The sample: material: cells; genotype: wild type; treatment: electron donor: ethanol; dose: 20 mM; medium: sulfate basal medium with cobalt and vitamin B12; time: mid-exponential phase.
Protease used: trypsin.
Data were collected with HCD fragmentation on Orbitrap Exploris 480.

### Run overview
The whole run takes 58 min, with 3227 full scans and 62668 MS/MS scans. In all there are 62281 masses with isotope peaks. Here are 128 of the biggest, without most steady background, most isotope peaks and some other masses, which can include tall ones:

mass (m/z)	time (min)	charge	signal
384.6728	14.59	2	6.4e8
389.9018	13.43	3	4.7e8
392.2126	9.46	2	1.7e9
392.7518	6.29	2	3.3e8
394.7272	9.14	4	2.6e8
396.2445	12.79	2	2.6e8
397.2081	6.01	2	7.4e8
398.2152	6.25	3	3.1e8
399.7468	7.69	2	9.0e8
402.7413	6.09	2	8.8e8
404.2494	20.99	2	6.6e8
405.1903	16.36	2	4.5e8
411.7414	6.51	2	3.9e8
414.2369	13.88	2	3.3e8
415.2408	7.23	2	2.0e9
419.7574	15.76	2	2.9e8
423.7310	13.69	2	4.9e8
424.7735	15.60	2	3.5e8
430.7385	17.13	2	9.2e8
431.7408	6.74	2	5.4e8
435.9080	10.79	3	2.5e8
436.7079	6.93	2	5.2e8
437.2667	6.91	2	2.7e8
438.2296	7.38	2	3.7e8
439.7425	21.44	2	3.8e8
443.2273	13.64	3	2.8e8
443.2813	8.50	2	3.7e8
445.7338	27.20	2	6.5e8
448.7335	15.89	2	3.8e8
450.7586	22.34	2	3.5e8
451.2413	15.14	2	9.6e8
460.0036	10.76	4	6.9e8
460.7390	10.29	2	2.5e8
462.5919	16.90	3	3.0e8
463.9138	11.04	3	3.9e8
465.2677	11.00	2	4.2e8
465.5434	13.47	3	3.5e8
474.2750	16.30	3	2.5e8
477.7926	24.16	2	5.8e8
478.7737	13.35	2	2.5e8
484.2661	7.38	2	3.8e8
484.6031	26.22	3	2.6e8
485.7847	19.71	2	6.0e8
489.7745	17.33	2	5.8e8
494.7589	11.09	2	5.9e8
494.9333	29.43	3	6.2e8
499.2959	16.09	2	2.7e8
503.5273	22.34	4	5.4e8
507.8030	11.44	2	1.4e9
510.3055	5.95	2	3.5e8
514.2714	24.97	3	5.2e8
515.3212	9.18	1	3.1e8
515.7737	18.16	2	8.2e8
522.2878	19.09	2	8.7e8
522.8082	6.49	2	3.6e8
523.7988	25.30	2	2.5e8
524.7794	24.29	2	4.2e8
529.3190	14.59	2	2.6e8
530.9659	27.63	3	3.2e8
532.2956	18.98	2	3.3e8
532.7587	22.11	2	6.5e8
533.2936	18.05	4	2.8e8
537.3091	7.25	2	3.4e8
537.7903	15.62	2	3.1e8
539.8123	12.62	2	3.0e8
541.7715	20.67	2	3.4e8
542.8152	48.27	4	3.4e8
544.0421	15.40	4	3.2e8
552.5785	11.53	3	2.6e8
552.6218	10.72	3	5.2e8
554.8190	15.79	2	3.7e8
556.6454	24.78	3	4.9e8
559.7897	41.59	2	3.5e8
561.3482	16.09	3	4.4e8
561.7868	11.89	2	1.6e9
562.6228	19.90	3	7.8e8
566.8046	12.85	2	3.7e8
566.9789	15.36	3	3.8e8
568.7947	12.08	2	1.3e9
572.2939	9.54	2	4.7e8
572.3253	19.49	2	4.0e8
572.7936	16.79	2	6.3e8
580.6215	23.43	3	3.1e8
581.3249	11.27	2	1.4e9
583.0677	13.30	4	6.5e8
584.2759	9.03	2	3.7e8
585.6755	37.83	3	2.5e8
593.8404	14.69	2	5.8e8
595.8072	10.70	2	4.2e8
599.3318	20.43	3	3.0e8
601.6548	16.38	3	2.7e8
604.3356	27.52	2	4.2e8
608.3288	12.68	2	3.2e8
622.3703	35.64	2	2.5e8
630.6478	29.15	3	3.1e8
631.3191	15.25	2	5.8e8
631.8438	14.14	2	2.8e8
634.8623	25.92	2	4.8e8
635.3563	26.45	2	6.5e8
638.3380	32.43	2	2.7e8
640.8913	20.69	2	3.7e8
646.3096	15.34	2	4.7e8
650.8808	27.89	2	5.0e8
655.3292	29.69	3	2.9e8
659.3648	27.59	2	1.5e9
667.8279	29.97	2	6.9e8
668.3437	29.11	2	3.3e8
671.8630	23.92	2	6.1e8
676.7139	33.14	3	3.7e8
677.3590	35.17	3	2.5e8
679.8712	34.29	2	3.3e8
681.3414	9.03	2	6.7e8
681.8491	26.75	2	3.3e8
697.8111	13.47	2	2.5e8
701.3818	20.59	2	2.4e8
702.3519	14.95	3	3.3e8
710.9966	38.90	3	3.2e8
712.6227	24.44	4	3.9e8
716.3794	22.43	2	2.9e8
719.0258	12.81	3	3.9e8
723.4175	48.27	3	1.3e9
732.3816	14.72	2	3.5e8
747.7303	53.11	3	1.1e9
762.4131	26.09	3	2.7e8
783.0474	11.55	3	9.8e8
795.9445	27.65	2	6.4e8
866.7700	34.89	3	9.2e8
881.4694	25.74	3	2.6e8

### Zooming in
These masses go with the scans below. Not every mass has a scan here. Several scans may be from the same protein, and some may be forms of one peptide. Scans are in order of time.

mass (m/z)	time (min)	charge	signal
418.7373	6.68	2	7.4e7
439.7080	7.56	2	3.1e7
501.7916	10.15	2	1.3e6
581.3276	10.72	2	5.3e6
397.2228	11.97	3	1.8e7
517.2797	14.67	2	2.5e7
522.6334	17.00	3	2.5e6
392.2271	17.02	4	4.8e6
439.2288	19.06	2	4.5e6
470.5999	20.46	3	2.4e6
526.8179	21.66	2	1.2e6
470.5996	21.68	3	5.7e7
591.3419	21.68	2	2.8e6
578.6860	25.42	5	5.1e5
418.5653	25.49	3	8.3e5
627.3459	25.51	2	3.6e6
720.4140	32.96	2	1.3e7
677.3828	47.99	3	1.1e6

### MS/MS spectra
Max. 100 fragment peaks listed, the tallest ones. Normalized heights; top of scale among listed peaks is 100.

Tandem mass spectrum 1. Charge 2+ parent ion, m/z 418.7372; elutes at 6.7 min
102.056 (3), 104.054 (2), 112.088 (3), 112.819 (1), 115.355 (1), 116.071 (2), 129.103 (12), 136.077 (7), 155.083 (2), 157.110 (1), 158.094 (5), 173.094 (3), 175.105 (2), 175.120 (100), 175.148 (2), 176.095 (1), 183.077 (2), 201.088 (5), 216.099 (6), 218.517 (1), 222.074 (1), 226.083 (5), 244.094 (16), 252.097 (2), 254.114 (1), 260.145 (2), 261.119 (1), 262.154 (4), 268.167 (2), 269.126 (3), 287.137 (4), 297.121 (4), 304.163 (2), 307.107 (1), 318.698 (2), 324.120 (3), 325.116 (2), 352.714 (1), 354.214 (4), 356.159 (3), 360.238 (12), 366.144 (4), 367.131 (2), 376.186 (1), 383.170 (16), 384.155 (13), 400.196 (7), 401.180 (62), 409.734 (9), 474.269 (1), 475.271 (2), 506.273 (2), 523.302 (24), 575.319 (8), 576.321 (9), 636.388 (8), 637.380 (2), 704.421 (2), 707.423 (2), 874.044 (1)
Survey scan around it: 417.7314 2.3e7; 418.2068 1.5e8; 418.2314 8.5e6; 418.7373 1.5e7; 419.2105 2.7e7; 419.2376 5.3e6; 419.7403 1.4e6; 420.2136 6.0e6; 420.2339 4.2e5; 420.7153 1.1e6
Proposed sequence: EAIYGKR
Est. probability: 0.95
Explained peaks: y1+ at 175.120, y4+ at 523.302, y3+ at 360.238, p-H2O++ at 409.734, y5+ at 636.388, Y immonium at 136.077, b2+ at 201.088, y1-NH3+ at 158.094, y4++ at 262.154, y6++ at 354.214, R-NH3 immonium at 112.088, a2+ at 173.094, a1+ at 102.056, y5++ at 318.698, y6+ at 707.423, y4-NH3+ at 506.273, b2-H2O+ at 183.077, y1-H2O+ at 157.110

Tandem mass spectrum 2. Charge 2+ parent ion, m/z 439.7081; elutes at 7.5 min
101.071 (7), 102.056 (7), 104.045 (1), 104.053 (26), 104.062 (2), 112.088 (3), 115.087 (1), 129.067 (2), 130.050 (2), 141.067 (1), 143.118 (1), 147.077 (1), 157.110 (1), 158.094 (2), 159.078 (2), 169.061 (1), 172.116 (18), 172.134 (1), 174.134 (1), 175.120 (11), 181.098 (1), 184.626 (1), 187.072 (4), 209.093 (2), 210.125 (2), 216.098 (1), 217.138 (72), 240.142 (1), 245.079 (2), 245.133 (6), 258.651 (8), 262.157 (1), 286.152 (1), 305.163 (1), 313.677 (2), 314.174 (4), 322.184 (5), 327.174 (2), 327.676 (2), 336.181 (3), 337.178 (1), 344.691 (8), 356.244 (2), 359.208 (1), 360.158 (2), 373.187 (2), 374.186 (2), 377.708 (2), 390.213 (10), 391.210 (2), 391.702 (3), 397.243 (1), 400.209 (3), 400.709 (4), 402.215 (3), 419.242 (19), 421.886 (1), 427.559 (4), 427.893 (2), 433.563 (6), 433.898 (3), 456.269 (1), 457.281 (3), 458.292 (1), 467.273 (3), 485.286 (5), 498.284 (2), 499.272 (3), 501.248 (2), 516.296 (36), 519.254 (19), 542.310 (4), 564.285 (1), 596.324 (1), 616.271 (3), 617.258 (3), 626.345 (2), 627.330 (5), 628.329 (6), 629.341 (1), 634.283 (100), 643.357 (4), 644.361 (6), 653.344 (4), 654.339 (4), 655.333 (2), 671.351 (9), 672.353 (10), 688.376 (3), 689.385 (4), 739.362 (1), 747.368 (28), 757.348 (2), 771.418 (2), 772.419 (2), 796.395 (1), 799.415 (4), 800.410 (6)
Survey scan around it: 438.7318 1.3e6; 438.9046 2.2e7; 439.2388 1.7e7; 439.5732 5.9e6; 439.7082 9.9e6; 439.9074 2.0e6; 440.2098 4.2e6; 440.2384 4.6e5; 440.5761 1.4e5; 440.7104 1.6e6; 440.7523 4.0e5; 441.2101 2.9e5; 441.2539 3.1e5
Proposed sequence: MIDESQR
Est. probability: 0.99
Explained peaks: y5+ at 634.283, a2+ at 217.138, y6+ at 747.368, M immonium at 104.053, y4+ at 519.254, y1+ at 175.120, y3+ at 390.213, Q immonium at 101.071, E immonium at 102.056, b2+ at 245.133, y5-NH3+ at 617.258, R-NH3 immonium at 112.088, y5-H2O+ at 616.271, y4-H2O+ at 501.248, y6++ at 374.186, y3-NH3+ at 373.187, y1-NH3+ at 158.094, b3+ at 360.158, int(DE) at 245.079, int(SQ) at 216.098, y2-NH3+ at 286.152, y1-H2O+ at 157.110
Probably co-isolated: RKAEGEQPPFR (3+, m/z 438.90): b3+ at 356.244, y3+ at 419.242, b4+ at 485.286, y4+ at 516.296, b5+ at 542.310, b6+ at 671.351

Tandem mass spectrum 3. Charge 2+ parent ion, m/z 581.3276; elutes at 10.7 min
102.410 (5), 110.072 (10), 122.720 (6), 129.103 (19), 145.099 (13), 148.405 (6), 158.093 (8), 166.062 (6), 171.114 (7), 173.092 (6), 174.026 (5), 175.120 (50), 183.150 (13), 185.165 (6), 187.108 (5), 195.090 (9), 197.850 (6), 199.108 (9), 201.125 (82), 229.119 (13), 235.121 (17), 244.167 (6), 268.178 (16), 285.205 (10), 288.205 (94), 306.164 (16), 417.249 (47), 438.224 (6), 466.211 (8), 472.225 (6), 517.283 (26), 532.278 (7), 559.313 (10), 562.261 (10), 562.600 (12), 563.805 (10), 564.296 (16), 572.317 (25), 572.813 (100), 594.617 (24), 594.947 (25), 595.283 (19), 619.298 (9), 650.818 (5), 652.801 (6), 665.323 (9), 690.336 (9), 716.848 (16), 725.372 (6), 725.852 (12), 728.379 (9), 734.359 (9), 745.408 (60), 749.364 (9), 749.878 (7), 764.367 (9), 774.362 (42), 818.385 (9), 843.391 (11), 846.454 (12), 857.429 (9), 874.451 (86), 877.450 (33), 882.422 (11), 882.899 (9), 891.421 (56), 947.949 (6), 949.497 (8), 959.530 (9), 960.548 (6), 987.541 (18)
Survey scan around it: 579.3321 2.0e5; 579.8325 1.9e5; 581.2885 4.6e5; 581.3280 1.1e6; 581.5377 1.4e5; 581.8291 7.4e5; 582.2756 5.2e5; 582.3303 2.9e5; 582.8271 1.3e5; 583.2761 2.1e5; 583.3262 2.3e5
Proposed sequence: KRLTMDEIR
Est. probability: 0.99
Explained peaks: p-NH3++ at 572.813, y2+ at 288.205, b7+ at 874.451, b6+ at 745.408, y1+ at 175.120, y3+ at 417.249, y7+ at 877.450, y8++ at 517.283, b8+ at 987.541, b2-NH3+ at 268.178, a7+ at 846.454, b2+ at 285.205, y6+ at 764.367, b7-NH3+ at 857.429, b6-NH3+ at 728.379, y1-NH3+ at 158.093, y4+ at 532.278

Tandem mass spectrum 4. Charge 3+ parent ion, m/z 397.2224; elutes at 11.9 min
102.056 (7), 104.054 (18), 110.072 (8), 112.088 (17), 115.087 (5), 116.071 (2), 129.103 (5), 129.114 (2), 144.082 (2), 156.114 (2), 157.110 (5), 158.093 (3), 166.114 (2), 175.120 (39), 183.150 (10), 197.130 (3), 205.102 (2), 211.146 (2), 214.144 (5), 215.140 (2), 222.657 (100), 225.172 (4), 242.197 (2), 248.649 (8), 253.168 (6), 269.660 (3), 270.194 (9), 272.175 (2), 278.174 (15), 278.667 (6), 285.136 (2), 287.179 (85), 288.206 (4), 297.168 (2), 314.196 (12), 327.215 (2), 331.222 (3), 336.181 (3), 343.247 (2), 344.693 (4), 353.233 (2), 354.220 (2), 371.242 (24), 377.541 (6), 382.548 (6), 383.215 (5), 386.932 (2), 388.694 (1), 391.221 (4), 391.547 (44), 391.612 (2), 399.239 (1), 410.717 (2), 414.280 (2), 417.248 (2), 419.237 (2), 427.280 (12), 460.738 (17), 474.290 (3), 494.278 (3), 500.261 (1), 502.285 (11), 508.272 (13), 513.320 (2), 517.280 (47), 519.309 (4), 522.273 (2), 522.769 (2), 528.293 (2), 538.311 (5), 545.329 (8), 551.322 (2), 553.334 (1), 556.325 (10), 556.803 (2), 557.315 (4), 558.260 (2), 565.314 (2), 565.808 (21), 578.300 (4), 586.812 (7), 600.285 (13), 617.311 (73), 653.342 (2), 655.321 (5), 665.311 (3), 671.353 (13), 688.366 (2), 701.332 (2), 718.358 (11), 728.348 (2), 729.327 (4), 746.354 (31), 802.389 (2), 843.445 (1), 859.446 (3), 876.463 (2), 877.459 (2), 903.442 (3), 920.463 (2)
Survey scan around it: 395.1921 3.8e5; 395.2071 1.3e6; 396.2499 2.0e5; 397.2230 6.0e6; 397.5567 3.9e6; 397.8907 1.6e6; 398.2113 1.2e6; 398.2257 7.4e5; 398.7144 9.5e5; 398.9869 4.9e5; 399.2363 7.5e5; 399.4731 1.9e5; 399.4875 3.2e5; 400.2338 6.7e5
Proposed sequence: RLTMDEIRR
Est. probability: 0.99
Explained peaks: y3++ at 222.657, y4++ at 287.179, b5+ at 617.311, y8++ at 517.280, p-NH3+++ at 391.547, y1+ at 175.120, b6+ at 746.354, b3+ at 371.242, M immonium at 104.054, R-NH3 immonium at 112.088, y7++ at 460.738, y4-H2O++ at 278.174, b5-NH3+ at 600.285, b8++ at 508.272, y5-NH3+ at 671.353, y3-NH3+ at 427.280, y2-NH3+ at 314.196, b4+ at 502.285, a6+ at 718.358, y4-NH3+ at 556.325, b2+ at 270.194, E immonium at 102.056, y4-NH3++ at 278.667, b2-NH3+ at 253.168, y3-NH3++ at 214.144, y1-H2O+ at 157.110, y5++ at 344.693, p-H2O+++ at 391.221, b6-NH3+ at 729.327, a4+ at 474.290, b7+ at 859.446, y7-NH3+ at 903.442, y1-NH3+ at 158.093, y5-NH3++ at 336.181, y2+ at 331.222, int(LT-H2O) at 197.130, a3+ at 343.247, y7+ at 920.463, b3-NH3+ at 354.220, y6-NH3+ at 802.389, b6-H2O+ at 728.348, int(LT) at 215.140, b3-H2O+ at 353.233, y2++ at 166.114, a2+ at 242.197, a1+ at 129.114, int(EIR) at 399.239

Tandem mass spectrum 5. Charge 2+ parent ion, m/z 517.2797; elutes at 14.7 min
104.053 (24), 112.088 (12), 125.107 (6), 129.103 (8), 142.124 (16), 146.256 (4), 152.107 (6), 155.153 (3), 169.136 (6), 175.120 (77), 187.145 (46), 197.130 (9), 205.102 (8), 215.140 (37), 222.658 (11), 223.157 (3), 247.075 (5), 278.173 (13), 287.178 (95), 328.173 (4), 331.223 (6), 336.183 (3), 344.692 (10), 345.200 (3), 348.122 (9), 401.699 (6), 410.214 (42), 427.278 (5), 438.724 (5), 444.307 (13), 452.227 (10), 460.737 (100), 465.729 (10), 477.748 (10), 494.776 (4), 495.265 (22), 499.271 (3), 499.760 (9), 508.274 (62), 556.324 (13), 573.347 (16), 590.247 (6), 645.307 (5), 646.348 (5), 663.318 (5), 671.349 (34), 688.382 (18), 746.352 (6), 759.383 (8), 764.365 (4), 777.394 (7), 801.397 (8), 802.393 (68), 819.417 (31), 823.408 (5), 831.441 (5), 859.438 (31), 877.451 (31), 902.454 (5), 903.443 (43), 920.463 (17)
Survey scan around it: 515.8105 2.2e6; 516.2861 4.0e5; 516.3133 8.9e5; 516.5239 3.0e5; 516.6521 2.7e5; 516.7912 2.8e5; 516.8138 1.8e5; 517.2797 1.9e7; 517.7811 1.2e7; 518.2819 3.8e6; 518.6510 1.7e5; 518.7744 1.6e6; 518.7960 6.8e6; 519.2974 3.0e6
Against scan 4, this peptide measures about 156.10 Da lighter. Shared peaks include that scan's y1+, y2+, y4++, y5++, y7+ and y7++. Moved by the same mass: scan 4's b3+ to 215.140 (b2+ here), b6+ to 590.247 (b5+ here).
Proposed sequence: LTMDEIRR
Est. probability: 0.99
Explained peaks: y7++ at 460.737, y4++ at 287.178, y1+ at 175.120, y6-NH3+ at 802.393, p-H2O++ at 508.274, a2+ at 187.145, y7-NH3+ at 903.443, y6++ at 410.214, b2+ at 215.140, y5-NH3+ at 671.349, b7+ at 859.438, y6+ at 819.417, M immonium at 104.053, y5+ at 688.382, y7+ at 920.463, y4+ at 573.347, y3+ at 444.307, y4-NH3+ at 556.324, y4-H2O++ at 278.173, R-NH3 immonium at 112.088, y5++ at 344.692, y7-NH3++ at 452.227, int(TMD) at 348.122, b2-H2O+ at 197.130, y6-NH3++ at 401.699, y2+ at 331.223, b5+ at 590.247, a7+ at 831.441, y7-H2O+ at 902.454, y3-NH3+ at 427.278, int(MD) at 247.075, b3-H2O+ at 328.173, y5-NH3++ at 336.183

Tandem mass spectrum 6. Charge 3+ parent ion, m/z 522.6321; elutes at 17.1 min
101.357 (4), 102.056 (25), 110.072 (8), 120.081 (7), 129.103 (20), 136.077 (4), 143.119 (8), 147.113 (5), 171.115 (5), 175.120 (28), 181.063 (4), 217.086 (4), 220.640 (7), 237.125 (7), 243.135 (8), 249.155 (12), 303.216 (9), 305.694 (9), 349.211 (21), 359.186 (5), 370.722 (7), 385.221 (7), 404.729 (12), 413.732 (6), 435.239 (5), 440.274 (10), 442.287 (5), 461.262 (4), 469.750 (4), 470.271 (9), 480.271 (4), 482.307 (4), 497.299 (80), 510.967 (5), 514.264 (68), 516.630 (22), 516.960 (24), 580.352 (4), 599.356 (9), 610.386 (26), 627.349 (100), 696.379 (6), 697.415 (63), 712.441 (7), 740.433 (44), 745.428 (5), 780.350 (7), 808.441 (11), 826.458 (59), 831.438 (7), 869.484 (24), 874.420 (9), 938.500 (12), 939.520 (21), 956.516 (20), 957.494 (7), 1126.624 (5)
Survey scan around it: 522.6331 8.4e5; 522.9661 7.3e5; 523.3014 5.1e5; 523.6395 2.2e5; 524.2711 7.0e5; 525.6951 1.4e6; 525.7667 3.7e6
Proposed sequence: REVEILESLGHKR
Est. probability: 0.99
Explained peaks: b5+ at 627.349, y4+ at 497.299, b4+ at 514.264, y6+ at 697.415, y7+ at 826.458, b6+ at 740.433, y1+ at 175.120, y5+ at 610.386, E immonium at 102.056, b7+ at 869.484, p-NH3+++ at 516.960, p-H2O+++ at 516.630, y6++ at 349.211, b8+ at 956.516, y4++ at 249.155, b8-H2O+ at 938.500, y7-H2O++ at 404.729, y7-H2O+ at 808.441, y3+ at 440.274, y5++ at 305.694, a5+ at 599.356, y2+ at 303.216, y8++ at 470.271, H immonium at 110.072, int(EI) at 243.135, int(LG-CO) at 143.119, y3++ at 220.640, b3+ at 385.221, b6++ at 370.722, a6+ at 712.441, y7++ at 413.732, b12++ at 696.379, b10+ at 1126.624, int(LG) at 171.115, b7++ at 435.239, y8-H2O++ at 461.262, y4-NH3+ at 480.271, b8-H2O++ at 469.750

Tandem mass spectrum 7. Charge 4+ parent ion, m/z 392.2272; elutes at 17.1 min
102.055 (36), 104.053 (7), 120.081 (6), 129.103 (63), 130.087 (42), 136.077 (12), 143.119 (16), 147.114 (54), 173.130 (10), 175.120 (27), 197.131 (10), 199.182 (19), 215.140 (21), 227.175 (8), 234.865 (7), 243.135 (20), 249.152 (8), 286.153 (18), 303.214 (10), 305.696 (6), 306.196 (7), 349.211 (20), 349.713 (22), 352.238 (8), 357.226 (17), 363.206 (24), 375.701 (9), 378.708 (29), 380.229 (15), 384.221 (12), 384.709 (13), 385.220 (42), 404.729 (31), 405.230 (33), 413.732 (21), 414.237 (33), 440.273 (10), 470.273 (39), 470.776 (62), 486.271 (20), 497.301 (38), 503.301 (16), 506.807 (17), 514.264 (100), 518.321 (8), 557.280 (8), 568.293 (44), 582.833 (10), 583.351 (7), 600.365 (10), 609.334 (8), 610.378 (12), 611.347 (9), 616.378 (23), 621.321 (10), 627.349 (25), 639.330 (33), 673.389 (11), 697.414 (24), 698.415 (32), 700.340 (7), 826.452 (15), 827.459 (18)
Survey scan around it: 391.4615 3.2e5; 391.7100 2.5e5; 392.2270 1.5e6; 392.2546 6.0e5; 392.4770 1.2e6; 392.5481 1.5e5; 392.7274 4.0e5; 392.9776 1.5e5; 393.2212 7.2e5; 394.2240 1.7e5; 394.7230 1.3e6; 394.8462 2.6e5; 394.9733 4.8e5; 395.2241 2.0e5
The same neutral mass as scan 6, at another charge and at about the same time. Shared peaks include scan 6's y4++, y5+, y5++, y6+, y6++, y7+, y7++ and y8++.
Proposed sequence: REVEILESLGHKR
Est. probability: 0.99
Explained peaks: b4+ at 514.264, b3+ at 385.220, y8++ at 470.273, y4+ at 497.301, E immonium at 102.055, y7-H2O++ at 404.729, y1+ at 175.120, b5+ at 627.349, y6+ at 697.414, y7++ at 413.732, a4+ at 486.271, y6++ at 349.211, b2+ at 286.153, a3+ at 357.226, y7+ at 826.452, y5+ at 610.378, y3+ at 440.273, y10-NH3++ at 582.833, y2+ at 303.214, b5-H2O+ at 609.334, y4++ at 249.152, y5++ at 305.696

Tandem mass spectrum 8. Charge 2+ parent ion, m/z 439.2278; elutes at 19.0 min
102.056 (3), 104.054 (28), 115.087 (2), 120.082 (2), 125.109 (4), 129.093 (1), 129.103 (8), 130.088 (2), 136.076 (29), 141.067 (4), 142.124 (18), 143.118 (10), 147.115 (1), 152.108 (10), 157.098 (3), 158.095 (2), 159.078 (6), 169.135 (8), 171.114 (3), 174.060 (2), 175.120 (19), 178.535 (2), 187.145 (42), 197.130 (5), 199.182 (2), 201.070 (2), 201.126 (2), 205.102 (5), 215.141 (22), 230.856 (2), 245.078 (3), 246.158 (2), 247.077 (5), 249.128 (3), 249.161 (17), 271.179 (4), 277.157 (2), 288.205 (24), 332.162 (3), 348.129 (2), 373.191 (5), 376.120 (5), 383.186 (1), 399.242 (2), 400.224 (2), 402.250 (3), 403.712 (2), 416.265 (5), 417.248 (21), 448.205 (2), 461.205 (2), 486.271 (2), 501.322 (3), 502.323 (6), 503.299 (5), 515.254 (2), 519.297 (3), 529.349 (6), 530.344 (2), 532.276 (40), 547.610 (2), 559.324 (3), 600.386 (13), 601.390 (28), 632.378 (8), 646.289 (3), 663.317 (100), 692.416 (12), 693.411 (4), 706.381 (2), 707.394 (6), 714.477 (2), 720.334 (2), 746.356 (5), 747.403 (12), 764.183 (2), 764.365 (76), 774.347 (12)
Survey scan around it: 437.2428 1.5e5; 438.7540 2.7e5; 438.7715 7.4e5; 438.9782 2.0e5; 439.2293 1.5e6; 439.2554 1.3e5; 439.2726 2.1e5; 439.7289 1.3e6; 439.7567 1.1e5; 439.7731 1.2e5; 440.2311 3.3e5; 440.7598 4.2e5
Against scan 5, the neutral mass is about 156.10 Da lighter. Shared peaks include scan 5's b2+ and y1+. Shifted by that mass, divided by the ion's charge: scan 5's y3+ to 288.205 (y2+ here), y4+ to 417.248 (y3+ here), y5+ to 532.276 (y4+ here), y6+ to 663.317 (y5+ here), y6++ to 332.162 (y5++ here).
Proposed sequence: LTMDEIR
Est. probability: 0.99
Explained peaks: y5+ at 663.317, y6+ at 764.365, a2+ at 187.145, y4+ at 532.276, M immonium at 104.054, y2+ at 288.205, b2+ at 215.141, y3+ at 417.248, y1+ at 175.120, y6-H2O+ at 746.356, int(MDE) at 376.120, int(MD) at 247.077, b2-H2O+ at 197.130, y2-NH3+ at 271.179, y5++ at 332.162, E immonium at 102.056, int(DE) at 245.078, y5-NH3+ at 646.289, y3-NH3+ at 400.224, y4-NH3+ at 515.254, y3-H2O+ at 399.242, y1-NH3+ at 158.095, b4+ at 461.205

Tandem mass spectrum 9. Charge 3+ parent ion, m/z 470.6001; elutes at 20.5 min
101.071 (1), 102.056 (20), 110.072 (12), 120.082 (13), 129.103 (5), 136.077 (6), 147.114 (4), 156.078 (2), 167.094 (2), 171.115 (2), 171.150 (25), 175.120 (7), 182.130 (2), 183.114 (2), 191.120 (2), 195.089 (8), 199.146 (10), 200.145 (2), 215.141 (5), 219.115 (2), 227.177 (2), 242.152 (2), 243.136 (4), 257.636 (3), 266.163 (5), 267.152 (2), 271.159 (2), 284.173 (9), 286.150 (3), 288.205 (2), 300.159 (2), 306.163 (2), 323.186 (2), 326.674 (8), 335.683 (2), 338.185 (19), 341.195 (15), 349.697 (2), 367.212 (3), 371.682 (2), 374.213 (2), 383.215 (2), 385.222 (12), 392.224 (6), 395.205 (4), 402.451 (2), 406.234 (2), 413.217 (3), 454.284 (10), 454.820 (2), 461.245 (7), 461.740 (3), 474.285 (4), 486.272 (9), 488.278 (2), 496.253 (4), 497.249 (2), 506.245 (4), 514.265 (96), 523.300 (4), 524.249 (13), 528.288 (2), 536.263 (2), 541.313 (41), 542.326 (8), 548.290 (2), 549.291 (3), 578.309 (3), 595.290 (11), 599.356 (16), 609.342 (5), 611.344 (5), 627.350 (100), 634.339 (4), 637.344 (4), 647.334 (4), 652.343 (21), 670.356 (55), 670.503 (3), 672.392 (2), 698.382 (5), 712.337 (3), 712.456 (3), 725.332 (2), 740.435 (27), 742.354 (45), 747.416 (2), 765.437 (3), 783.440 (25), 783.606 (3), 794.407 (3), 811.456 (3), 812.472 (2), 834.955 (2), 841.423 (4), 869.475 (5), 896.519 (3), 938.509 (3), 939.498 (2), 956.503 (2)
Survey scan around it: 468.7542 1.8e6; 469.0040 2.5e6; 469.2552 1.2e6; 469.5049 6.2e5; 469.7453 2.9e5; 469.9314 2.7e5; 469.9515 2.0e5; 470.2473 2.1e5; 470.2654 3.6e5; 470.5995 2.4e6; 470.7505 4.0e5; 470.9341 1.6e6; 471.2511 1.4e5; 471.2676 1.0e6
Compared with scan 6, this peptide measures about 156.10 Da lighter. Recurring here: scan 6's b3+, b4+, b5+, b6+, b7+ and b8+. Shifted by that mass, divided by the ion's charge: scan 6's y3+ to 284.173 (y2+ here), y4+ to 341.195 (y3+ here), y5+ to 454.284 (y4+ here), y6+ to 541.313 (y5+ here), y6++ to 271.159 (y5++ here).
Proposed sequence: REVEILESLGHK
Est. probability: 0.99
Explained peaks: b5+ at 627.350, b4+ at 514.265, y6+ at 670.356, y5+ at 541.313, b6+ at 740.435, y7+ at 783.440, y6-H2O+ at 652.343, E immonium at 102.056, a5+ at 599.356, y3+ at 341.195, b3+ at 385.222, H immonium at 110.072, y4+ at 454.284, a4+ at 486.272, y2+ at 284.173, int(GH) at 195.089, y6-H2O++ at 326.674, y7++ at 392.224, b7+ at 869.475, y1-H2O+ at 129.103, y2-H2O+ at 266.163, int(EI-CO) at 215.141, b5-H2O+ at 609.342, int(SLGH) at 395.205, int(EI) at 243.136, b4-H2O+ at 496.253, y5-H2O+ at 523.300, y1+ at 147.114, b3-H2O+ at 367.212, y8+ at 896.519, y7-H2O+ at 765.437, b2+ at 286.150, b4++ at 257.636, y5++ at 271.159, y3-H2O+ at 323.186, b8+ at 956.503, int(IL) at 227.177, y7-H2O++ at 383.215, y6++ at 335.683, int(GH-CO) at 167.094, int(LG) at 171.115
Probably co-isolated: GALSHWIR (2+, m/z 470.27): y1+ at 175.120, b3+ at 242.152, y2+ at 288.205, y3+ at 474.285, y4+ at 611.344, y5+ at 698.382

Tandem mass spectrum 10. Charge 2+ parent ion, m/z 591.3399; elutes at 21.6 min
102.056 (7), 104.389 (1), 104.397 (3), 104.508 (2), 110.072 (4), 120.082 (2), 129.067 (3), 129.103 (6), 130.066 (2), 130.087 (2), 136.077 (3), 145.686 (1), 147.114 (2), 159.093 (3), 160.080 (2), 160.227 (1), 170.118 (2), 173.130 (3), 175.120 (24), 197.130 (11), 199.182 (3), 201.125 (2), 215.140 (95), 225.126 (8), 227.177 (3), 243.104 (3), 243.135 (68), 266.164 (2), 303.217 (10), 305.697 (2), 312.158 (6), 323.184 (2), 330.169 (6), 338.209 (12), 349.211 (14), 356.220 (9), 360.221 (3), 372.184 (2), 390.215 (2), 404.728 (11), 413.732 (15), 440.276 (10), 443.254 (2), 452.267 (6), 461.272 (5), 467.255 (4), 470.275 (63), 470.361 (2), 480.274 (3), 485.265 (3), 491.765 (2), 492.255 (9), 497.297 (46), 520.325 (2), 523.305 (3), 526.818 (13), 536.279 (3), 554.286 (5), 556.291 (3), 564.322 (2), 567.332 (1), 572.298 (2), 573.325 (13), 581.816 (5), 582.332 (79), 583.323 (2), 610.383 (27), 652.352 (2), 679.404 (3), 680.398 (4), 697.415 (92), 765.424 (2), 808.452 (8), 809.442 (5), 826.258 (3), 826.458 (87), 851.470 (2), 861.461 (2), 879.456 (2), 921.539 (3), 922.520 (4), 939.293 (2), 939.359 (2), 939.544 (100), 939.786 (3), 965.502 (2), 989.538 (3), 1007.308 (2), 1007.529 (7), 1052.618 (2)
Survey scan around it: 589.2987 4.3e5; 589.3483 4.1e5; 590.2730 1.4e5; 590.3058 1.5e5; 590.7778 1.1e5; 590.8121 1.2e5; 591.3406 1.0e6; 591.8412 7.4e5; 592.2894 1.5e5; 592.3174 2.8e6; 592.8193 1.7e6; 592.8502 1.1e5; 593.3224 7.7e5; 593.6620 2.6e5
Against scan 6, the neutral mass is about 384.21 Da lighter. The peaks in common include scan 6's y4+, y5+, y5++, y6+, y6++, y7+, y7++ and y8++. Moved by the same mass: scan 6's b5+ to 243.135 (b2+ here), b6+ to 356.220 (b3+ here), b7+ to 485.265 (b4+ here), b8+ to 572.298 (b5+ here).
Proposed sequence: EILESLGHKR
Est. probability: 0.99
Explained peaks: y8+ at 939.544, a2+ at 215.140, y6+ at 697.415, y7+ at 826.458, p-H2O++ at 582.332, b2+ at 243.135, y8++ at 470.275, y4+ at 497.297, y5+ at 610.383, y1+ at 175.120, y7++ at 413.732, y6++ at 349.211, y9++ at 526.818, b3-H2O+ at 338.209, y7-H2O++ at 404.728, y3+ at 440.276, y2+ at 303.217, b3+ at 356.220, y7-H2O+ at 808.452, b2-H2O+ at 225.126, a1+ at 102.056, int(LES-H2O) at 312.158, int(LES) at 330.169, b5-H2O+ at 554.286, y8-H2O++ at 461.272, b4-H2O+ at 467.255, y8-NH3+ at 922.520, H immonium at 110.072, y8-H2O+ at 921.539, y6-H2O+ at 679.404, int(SL-CO) at 173.130, b4+ at 485.265, int(IL) at 227.177, y4-NH3+ at 480.274, int(IL-CO) at 199.182, y5++ at 305.697, int(SL) at 201.125, b5+ at 572.298, a8+ at 851.470, int(ILES) at 443.254, b8+ at 879.456, int(HK) at 266.164, int(GHK) at 323.184, y9+ at 1052.618

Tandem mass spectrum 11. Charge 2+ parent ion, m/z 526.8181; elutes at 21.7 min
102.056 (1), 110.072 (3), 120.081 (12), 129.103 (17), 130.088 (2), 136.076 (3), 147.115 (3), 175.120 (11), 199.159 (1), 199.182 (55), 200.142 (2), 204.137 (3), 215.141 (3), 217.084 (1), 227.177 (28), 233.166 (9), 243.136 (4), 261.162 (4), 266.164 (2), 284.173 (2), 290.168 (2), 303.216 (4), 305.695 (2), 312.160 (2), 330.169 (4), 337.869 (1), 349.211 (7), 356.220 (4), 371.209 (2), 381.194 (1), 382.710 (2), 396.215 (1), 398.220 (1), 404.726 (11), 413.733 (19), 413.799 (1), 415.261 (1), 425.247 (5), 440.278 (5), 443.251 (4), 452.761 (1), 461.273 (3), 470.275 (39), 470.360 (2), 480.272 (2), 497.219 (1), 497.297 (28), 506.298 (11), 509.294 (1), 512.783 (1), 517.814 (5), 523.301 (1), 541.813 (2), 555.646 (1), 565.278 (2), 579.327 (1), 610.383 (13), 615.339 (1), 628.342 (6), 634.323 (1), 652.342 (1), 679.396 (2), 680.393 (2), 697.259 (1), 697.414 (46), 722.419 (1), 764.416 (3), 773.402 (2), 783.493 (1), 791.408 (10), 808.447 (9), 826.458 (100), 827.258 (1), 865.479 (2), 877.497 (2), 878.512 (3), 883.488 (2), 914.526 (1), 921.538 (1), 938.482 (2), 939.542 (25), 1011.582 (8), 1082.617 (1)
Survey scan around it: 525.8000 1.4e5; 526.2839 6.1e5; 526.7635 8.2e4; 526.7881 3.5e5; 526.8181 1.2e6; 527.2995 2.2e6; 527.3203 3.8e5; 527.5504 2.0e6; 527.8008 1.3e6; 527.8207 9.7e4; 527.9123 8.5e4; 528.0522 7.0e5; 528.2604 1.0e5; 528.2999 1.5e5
Relative to scan 10, this peptide measures about 129.04 Da lighter. The two peak together, so the shorter may have broken off the longer in the ion source. Shared peaks include scan 10's y5+, y5++, y6+, y6++, y7+, y7++, y8+ and y8++. Shifted by that mass: that scan's b3+ to 227.177 (b2+ here), b4+ to 356.220 (b3+ here), b5+ to 443.251 (b4+ here).
Proposed sequence: ILESLGHKR
Est. probability: 0.99
Explained peaks: y7+ at 826.458, a2+ at 199.182, y6+ at 697.414, y8++ at 470.275, b2+ at 227.177, y4+ at 497.297, y8+ at 939.542, y7++ at 413.733, y5+ at 610.383, y1+ at 175.120, y7-H2O++ at 404.726, y7-H2O+ at 808.447, y6++ at 349.211, p-H2O++ at 517.814, y3+ at 440.278, b4-H2O+ at 425.247, b3+ at 356.220, int(LE) at 243.136, y2+ at 303.216, b4+ at 443.251, int(LES) at 330.169, H immonium at 110.072, int(LE-CO) at 215.141, y8-H2O++ at 461.273, b8+ at 878.512, y6-NH3+ at 680.393, int(HK) at 266.164, y4-NH3+ at 480.272, y5++ at 305.695, int(LES-H2O) at 312.160, y8-H2O+ at 921.538, int(ES) at 217.084, a4+ at 415.261, E immonium at 102.056

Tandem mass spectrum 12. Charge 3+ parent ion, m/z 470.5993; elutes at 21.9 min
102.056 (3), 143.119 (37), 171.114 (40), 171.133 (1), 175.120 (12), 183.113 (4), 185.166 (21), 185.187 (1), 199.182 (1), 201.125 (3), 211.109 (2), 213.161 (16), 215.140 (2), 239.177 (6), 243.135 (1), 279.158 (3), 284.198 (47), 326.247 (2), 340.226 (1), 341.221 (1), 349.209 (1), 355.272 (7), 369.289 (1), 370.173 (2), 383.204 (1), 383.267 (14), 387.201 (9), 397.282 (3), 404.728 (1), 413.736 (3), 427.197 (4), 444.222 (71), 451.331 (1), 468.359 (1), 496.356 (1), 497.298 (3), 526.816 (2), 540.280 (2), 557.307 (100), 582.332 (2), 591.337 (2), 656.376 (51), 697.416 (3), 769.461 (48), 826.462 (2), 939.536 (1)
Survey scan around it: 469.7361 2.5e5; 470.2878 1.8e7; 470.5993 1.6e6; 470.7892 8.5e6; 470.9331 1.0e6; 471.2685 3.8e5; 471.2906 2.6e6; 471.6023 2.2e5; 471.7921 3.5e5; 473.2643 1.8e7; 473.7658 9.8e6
Relative to scan 6, the neutral mass is about 156.10 Da lighter. The peaks in common include that scan's y1+, y4+, y6+, y6++, y7+ and y7++.
Proposed sequence: EVEILESLGHKR
Est. probability: 0.90
Explained peaks: y1+ at 175.120, a2+ at 201.125, y7++ at 413.736, a1+ at 102.056, y6+ at 697.416, y4+ at 497.298, y10-H2O++ at 582.332, y9++ at 526.816, y10++ at 591.337, y7+ at 826.462, b2-H2O+ at 211.109, y6++ at 349.209, y7-H2O++ at 404.728, y8+ at 939.536
Probably co-isolated: AVLVLGPDR (2+, m/z 470.29): b2+ at 171.114, b3+ at 284.198, b4+ at 383.267, y3+ at 387.201, y4+ at 444.222, b5+ at 496.356, y5+ at 557.307, y6+ at 656.376, y7+ at 769.461

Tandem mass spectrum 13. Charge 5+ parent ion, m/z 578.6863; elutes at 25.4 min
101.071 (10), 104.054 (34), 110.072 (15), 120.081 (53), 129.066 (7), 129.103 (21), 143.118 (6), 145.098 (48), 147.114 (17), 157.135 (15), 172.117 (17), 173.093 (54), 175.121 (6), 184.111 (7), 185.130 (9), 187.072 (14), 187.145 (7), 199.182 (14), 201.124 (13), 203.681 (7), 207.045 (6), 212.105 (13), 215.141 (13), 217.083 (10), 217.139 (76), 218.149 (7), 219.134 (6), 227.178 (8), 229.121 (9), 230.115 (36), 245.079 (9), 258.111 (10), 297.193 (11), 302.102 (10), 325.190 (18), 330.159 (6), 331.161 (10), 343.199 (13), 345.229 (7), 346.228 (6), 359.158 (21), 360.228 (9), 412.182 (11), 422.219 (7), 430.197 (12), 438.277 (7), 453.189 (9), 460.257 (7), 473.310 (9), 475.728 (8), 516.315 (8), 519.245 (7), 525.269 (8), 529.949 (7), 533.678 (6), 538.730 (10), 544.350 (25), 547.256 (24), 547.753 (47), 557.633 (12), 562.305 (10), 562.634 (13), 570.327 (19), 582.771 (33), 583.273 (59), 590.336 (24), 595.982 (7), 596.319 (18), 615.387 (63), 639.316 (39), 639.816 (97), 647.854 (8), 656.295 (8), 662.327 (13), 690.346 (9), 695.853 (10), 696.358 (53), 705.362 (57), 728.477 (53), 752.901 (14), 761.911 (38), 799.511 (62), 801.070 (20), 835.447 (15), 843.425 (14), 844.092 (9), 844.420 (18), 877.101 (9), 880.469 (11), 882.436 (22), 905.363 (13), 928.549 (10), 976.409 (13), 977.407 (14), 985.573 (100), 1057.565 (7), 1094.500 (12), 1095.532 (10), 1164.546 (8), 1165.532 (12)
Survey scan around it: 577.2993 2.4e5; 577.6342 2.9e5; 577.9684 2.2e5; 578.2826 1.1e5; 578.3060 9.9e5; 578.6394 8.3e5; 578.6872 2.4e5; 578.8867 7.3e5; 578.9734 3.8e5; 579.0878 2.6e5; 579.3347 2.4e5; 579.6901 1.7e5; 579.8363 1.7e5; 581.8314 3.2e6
Proposed sequence: MIDESQRSSDAFIDDDRIHAALANAK
Est. probability: 0.90
Explained peaks: a2+ at 217.139, y13++ at 705.362, F immonium at 120.081, y13-H2O++ at 696.358, y14++ at 761.911, M immonium at 104.054, y11++ at 590.336, y24+++ at 882.436, y1-H2O+ at 129.103, y22+++ at 801.070, y6-NH3+ at 570.327, y23+++ iso1 at 844.420, y1+ at 147.114, H immonium at 110.072, y15++ at 835.447, y14-H2O++ at 752.901, y2-NH3+ at 201.124, Q immonium at 101.071, y23+++ at 844.092, y12++ at 647.854, y5+ at 516.315, y2+ at 218.149
Probably co-isolated: GATLILAGSDDMKDGIR (3+, m/z 578.31): b2+ at 129.066, y1+ at 175.121, b3+ at 230.115, b4+ at 343.199, y3+ at 345.229, y4+ at 460.257, y11+ at 1164.546

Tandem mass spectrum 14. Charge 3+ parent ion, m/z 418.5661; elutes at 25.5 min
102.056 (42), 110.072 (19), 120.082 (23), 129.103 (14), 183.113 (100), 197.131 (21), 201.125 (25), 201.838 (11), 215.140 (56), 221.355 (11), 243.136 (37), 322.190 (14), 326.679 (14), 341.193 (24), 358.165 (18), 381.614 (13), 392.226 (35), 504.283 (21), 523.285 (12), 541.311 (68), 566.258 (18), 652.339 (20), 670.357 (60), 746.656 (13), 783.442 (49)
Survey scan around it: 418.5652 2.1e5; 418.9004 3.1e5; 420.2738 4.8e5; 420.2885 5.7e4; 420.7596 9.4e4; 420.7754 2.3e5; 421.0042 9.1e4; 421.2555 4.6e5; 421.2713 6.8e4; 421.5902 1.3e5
Compared with scan 12, the neutral mass is about 156.10 Da lighter. Moved by the same mass: scan 12's y4+ to 341.193 (y3+ here), y6+ to 541.311 (y5+ here), y7+ to 670.357 (y6+ here), y8+ to 783.442 (y7+ here).
Proposed sequence: EVEILESLGHK
Est. probability: 0.99
Explained peaks: y5+ at 541.311, y6+ at 670.357, int(EI-CO) at 215.140, y7+ at 783.442, a1+ at 102.056, int(EI) at 243.136, y7++ at 392.226, a2+ at 201.125, y3+ at 341.193, y9-H2O++ at 504.283, y6-H2O+ at 652.339, H immonium at 110.072, b3+ at 358.165, y6-H2O++ at 326.679, y1-H2O+ at 129.103

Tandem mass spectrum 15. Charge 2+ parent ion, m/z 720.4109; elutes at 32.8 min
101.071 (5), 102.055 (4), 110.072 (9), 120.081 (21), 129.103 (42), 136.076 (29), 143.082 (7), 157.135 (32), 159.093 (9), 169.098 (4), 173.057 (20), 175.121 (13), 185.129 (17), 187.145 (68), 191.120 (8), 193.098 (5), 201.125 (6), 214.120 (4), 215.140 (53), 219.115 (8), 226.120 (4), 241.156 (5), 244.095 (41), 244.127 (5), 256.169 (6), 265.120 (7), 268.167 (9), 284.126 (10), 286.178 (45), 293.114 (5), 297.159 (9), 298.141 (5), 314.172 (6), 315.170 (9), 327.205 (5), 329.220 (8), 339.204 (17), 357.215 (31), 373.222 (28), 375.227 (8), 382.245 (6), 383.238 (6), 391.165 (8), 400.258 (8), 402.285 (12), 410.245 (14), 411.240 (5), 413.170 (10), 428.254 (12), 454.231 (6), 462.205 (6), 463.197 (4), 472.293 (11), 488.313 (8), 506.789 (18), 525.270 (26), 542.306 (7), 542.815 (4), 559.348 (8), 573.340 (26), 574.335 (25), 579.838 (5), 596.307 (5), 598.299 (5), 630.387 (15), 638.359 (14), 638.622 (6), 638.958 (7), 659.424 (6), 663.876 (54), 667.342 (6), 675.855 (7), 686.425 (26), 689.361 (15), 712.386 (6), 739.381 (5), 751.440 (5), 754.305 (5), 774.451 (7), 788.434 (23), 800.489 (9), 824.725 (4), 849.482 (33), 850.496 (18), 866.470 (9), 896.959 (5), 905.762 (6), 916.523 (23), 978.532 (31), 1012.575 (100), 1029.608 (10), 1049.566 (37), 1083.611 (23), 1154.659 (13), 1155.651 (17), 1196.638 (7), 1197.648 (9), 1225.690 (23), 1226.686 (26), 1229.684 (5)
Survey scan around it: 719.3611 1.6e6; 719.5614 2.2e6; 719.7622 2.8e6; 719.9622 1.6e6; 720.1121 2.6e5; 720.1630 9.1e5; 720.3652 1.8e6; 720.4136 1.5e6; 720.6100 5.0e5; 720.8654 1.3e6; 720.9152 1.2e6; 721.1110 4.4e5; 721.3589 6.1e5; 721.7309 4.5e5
Proposed sequence: TLAAAPDAVAAIIDK
Est. probability: 0.99
Explained peaks: y10+ at 1012.575, a2+ at 187.145, b2+ at 215.140, b3+ at 286.178, y1-H2O+ at 129.103, b4+ at 357.215, y13+ iso1 at 1226.686, int(PDAVAA) at 525.270, y13+ at 1225.690, y11+ at 1083.611, y10++ at 506.789, b4-H2O+ at 339.204, y6+ at 630.387, b5-H2O+ at 410.245, y12+ at 1154.659, b5+ at 428.254, int(APD) at 284.126, b3-H2O+ at 268.167, y8+ at 800.489, y5+ at 559.348, a5+ at 400.258, y3+ at 375.227, y4+ at 488.313, a4+ at 329.220, y11++ at 542.306, int(PDAVA) at 454.231, int(LAA) at 256.169, y2-H2O+ at 244.127, int(LAAA) at 327.205, int(AAA) at 214.120

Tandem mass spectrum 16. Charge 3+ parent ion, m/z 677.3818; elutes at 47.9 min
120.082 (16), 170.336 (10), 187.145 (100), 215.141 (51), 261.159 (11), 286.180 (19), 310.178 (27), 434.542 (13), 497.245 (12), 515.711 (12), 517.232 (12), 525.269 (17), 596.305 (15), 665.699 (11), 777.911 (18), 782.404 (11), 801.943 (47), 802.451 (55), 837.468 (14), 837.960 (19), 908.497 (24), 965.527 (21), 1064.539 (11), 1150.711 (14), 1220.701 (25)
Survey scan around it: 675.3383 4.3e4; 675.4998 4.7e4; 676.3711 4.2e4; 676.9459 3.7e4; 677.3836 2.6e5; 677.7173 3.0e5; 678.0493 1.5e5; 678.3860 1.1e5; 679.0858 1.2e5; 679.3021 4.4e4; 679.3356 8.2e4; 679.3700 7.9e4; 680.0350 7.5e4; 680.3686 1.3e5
Relative to scan 15, this peptide measures about 590.32 Da heavier. Shared peaks include that scan's b2+ and b3+. Shifted by that mass, divided by the ion's charge: that scan's y3+ to 965.527 (y8+ here), y6+ to 1220.701 (y11+ here), y10++ to 801.943 (y15++ here), y11++ to 837.468 (y16++ here).
Proposed sequence: TLAAAPDAVAAIIDKALDYK
Est. probability: 0.90
Explained peaks: a2+ at 187.145, y15++ iso1 at 802.451, b2+ at 215.141, y15++ at 801.943, y2+ at 310.178, y11+ at 1220.701, y18++ at 908.497, y8+ at 965.527, b3+ at 286.180, int(PDAVAA) at 525.269, y16++ at 837.468

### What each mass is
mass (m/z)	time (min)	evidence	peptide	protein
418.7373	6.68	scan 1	EAIYGKR	[FeFe] hydrogenase H-cluster radical SAM maturase HydG (A0A4P6HZ97)
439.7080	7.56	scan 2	MIDESQR	[FeFe] hydrogenase H-cluster radical SAM maturase HydG (A0A4P6HZ97)
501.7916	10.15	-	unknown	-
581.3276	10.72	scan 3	KRLTMDEIR	[FeFe] hydrogenase H-cluster radical SAM maturase HydG (A0A4P6HZ97)
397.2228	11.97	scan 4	RLTMDEIRR	[FeFe] hydrogenase H-cluster radical SAM maturase HydG (A0A4P6HZ97)
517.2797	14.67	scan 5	LTMDEIRR	[FeFe] hydrogenase H-cluster radical SAM maturase HydG (A0A4P6HZ97)
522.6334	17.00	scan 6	REVEILESLGHKR	[FeFe] hydrogenase H-cluster radical SAM maturase HydG (A0A4P6HZ97)
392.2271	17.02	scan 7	REVEILESLGHKR	[FeFe] hydrogenase H-cluster radical SAM maturase HydG (A0A4P6HZ97)
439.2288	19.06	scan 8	LTMDEIR	[FeFe] hydrogenase H-cluster radical SAM maturase HydG (A0A4P6HZ97)
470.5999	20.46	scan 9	REVEILESLGHK	[FeFe] hydrogenase H-cluster radical SAM maturase HydG (A0A4P6HZ97)
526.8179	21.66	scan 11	ILESLGHKR	[FeFe] hydrogenase H-cluster radical SAM maturase HydG (A0A4P6HZ97)
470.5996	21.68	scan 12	EVEILESLGHKR	[FeFe] hydrogenase H-cluster radical SAM maturase HydG (A0A4P6HZ97)
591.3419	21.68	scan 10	EILESLGHKR	[FeFe] hydrogenase H-cluster radical SAM maturase HydG (A0A4P6HZ97)
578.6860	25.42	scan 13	MIDESQRSSDAFIDDDRIHAALANAK	[FeFe] hydrogenase H-cluster radical SAM maturase HydG (A0A4P6HZ97)
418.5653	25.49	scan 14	EVEILESLGHK	[FeFe] hydrogenase H-cluster radical SAM maturase HydG (A0A4P6HZ97)
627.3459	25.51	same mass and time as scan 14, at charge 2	EVEILESLGHK	[FeFe] hydrogenase H-cluster radical SAM maturase HydG (A0A4P6HZ97)
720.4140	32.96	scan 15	TLAAAPDAVAAIIDK	[FeFe] hydrogenase H-cluster radical SAM maturase HydG (A0A4P6HZ97)
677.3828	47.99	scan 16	TLAAAPDAVAAIIDKALDYK	[FeFe] hydrogenase H-cluster radical SAM maturase HydG (A0A4P6HZ97)

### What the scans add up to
- Scans 1, 2, 3, 4, 5, 6, 7, 8, 9, 10, 11, 12, 13, 14, 15 and 16: 15 peptides of [FeFe] hydrogenase H-cluster radical SAM maturase HydG (C3Y92_05405, A0A4P6HZ97, Solidesulfovibrio carbinolicus). These scans cover residues 1-46, 77-83 and 115-136 of its 478 residues.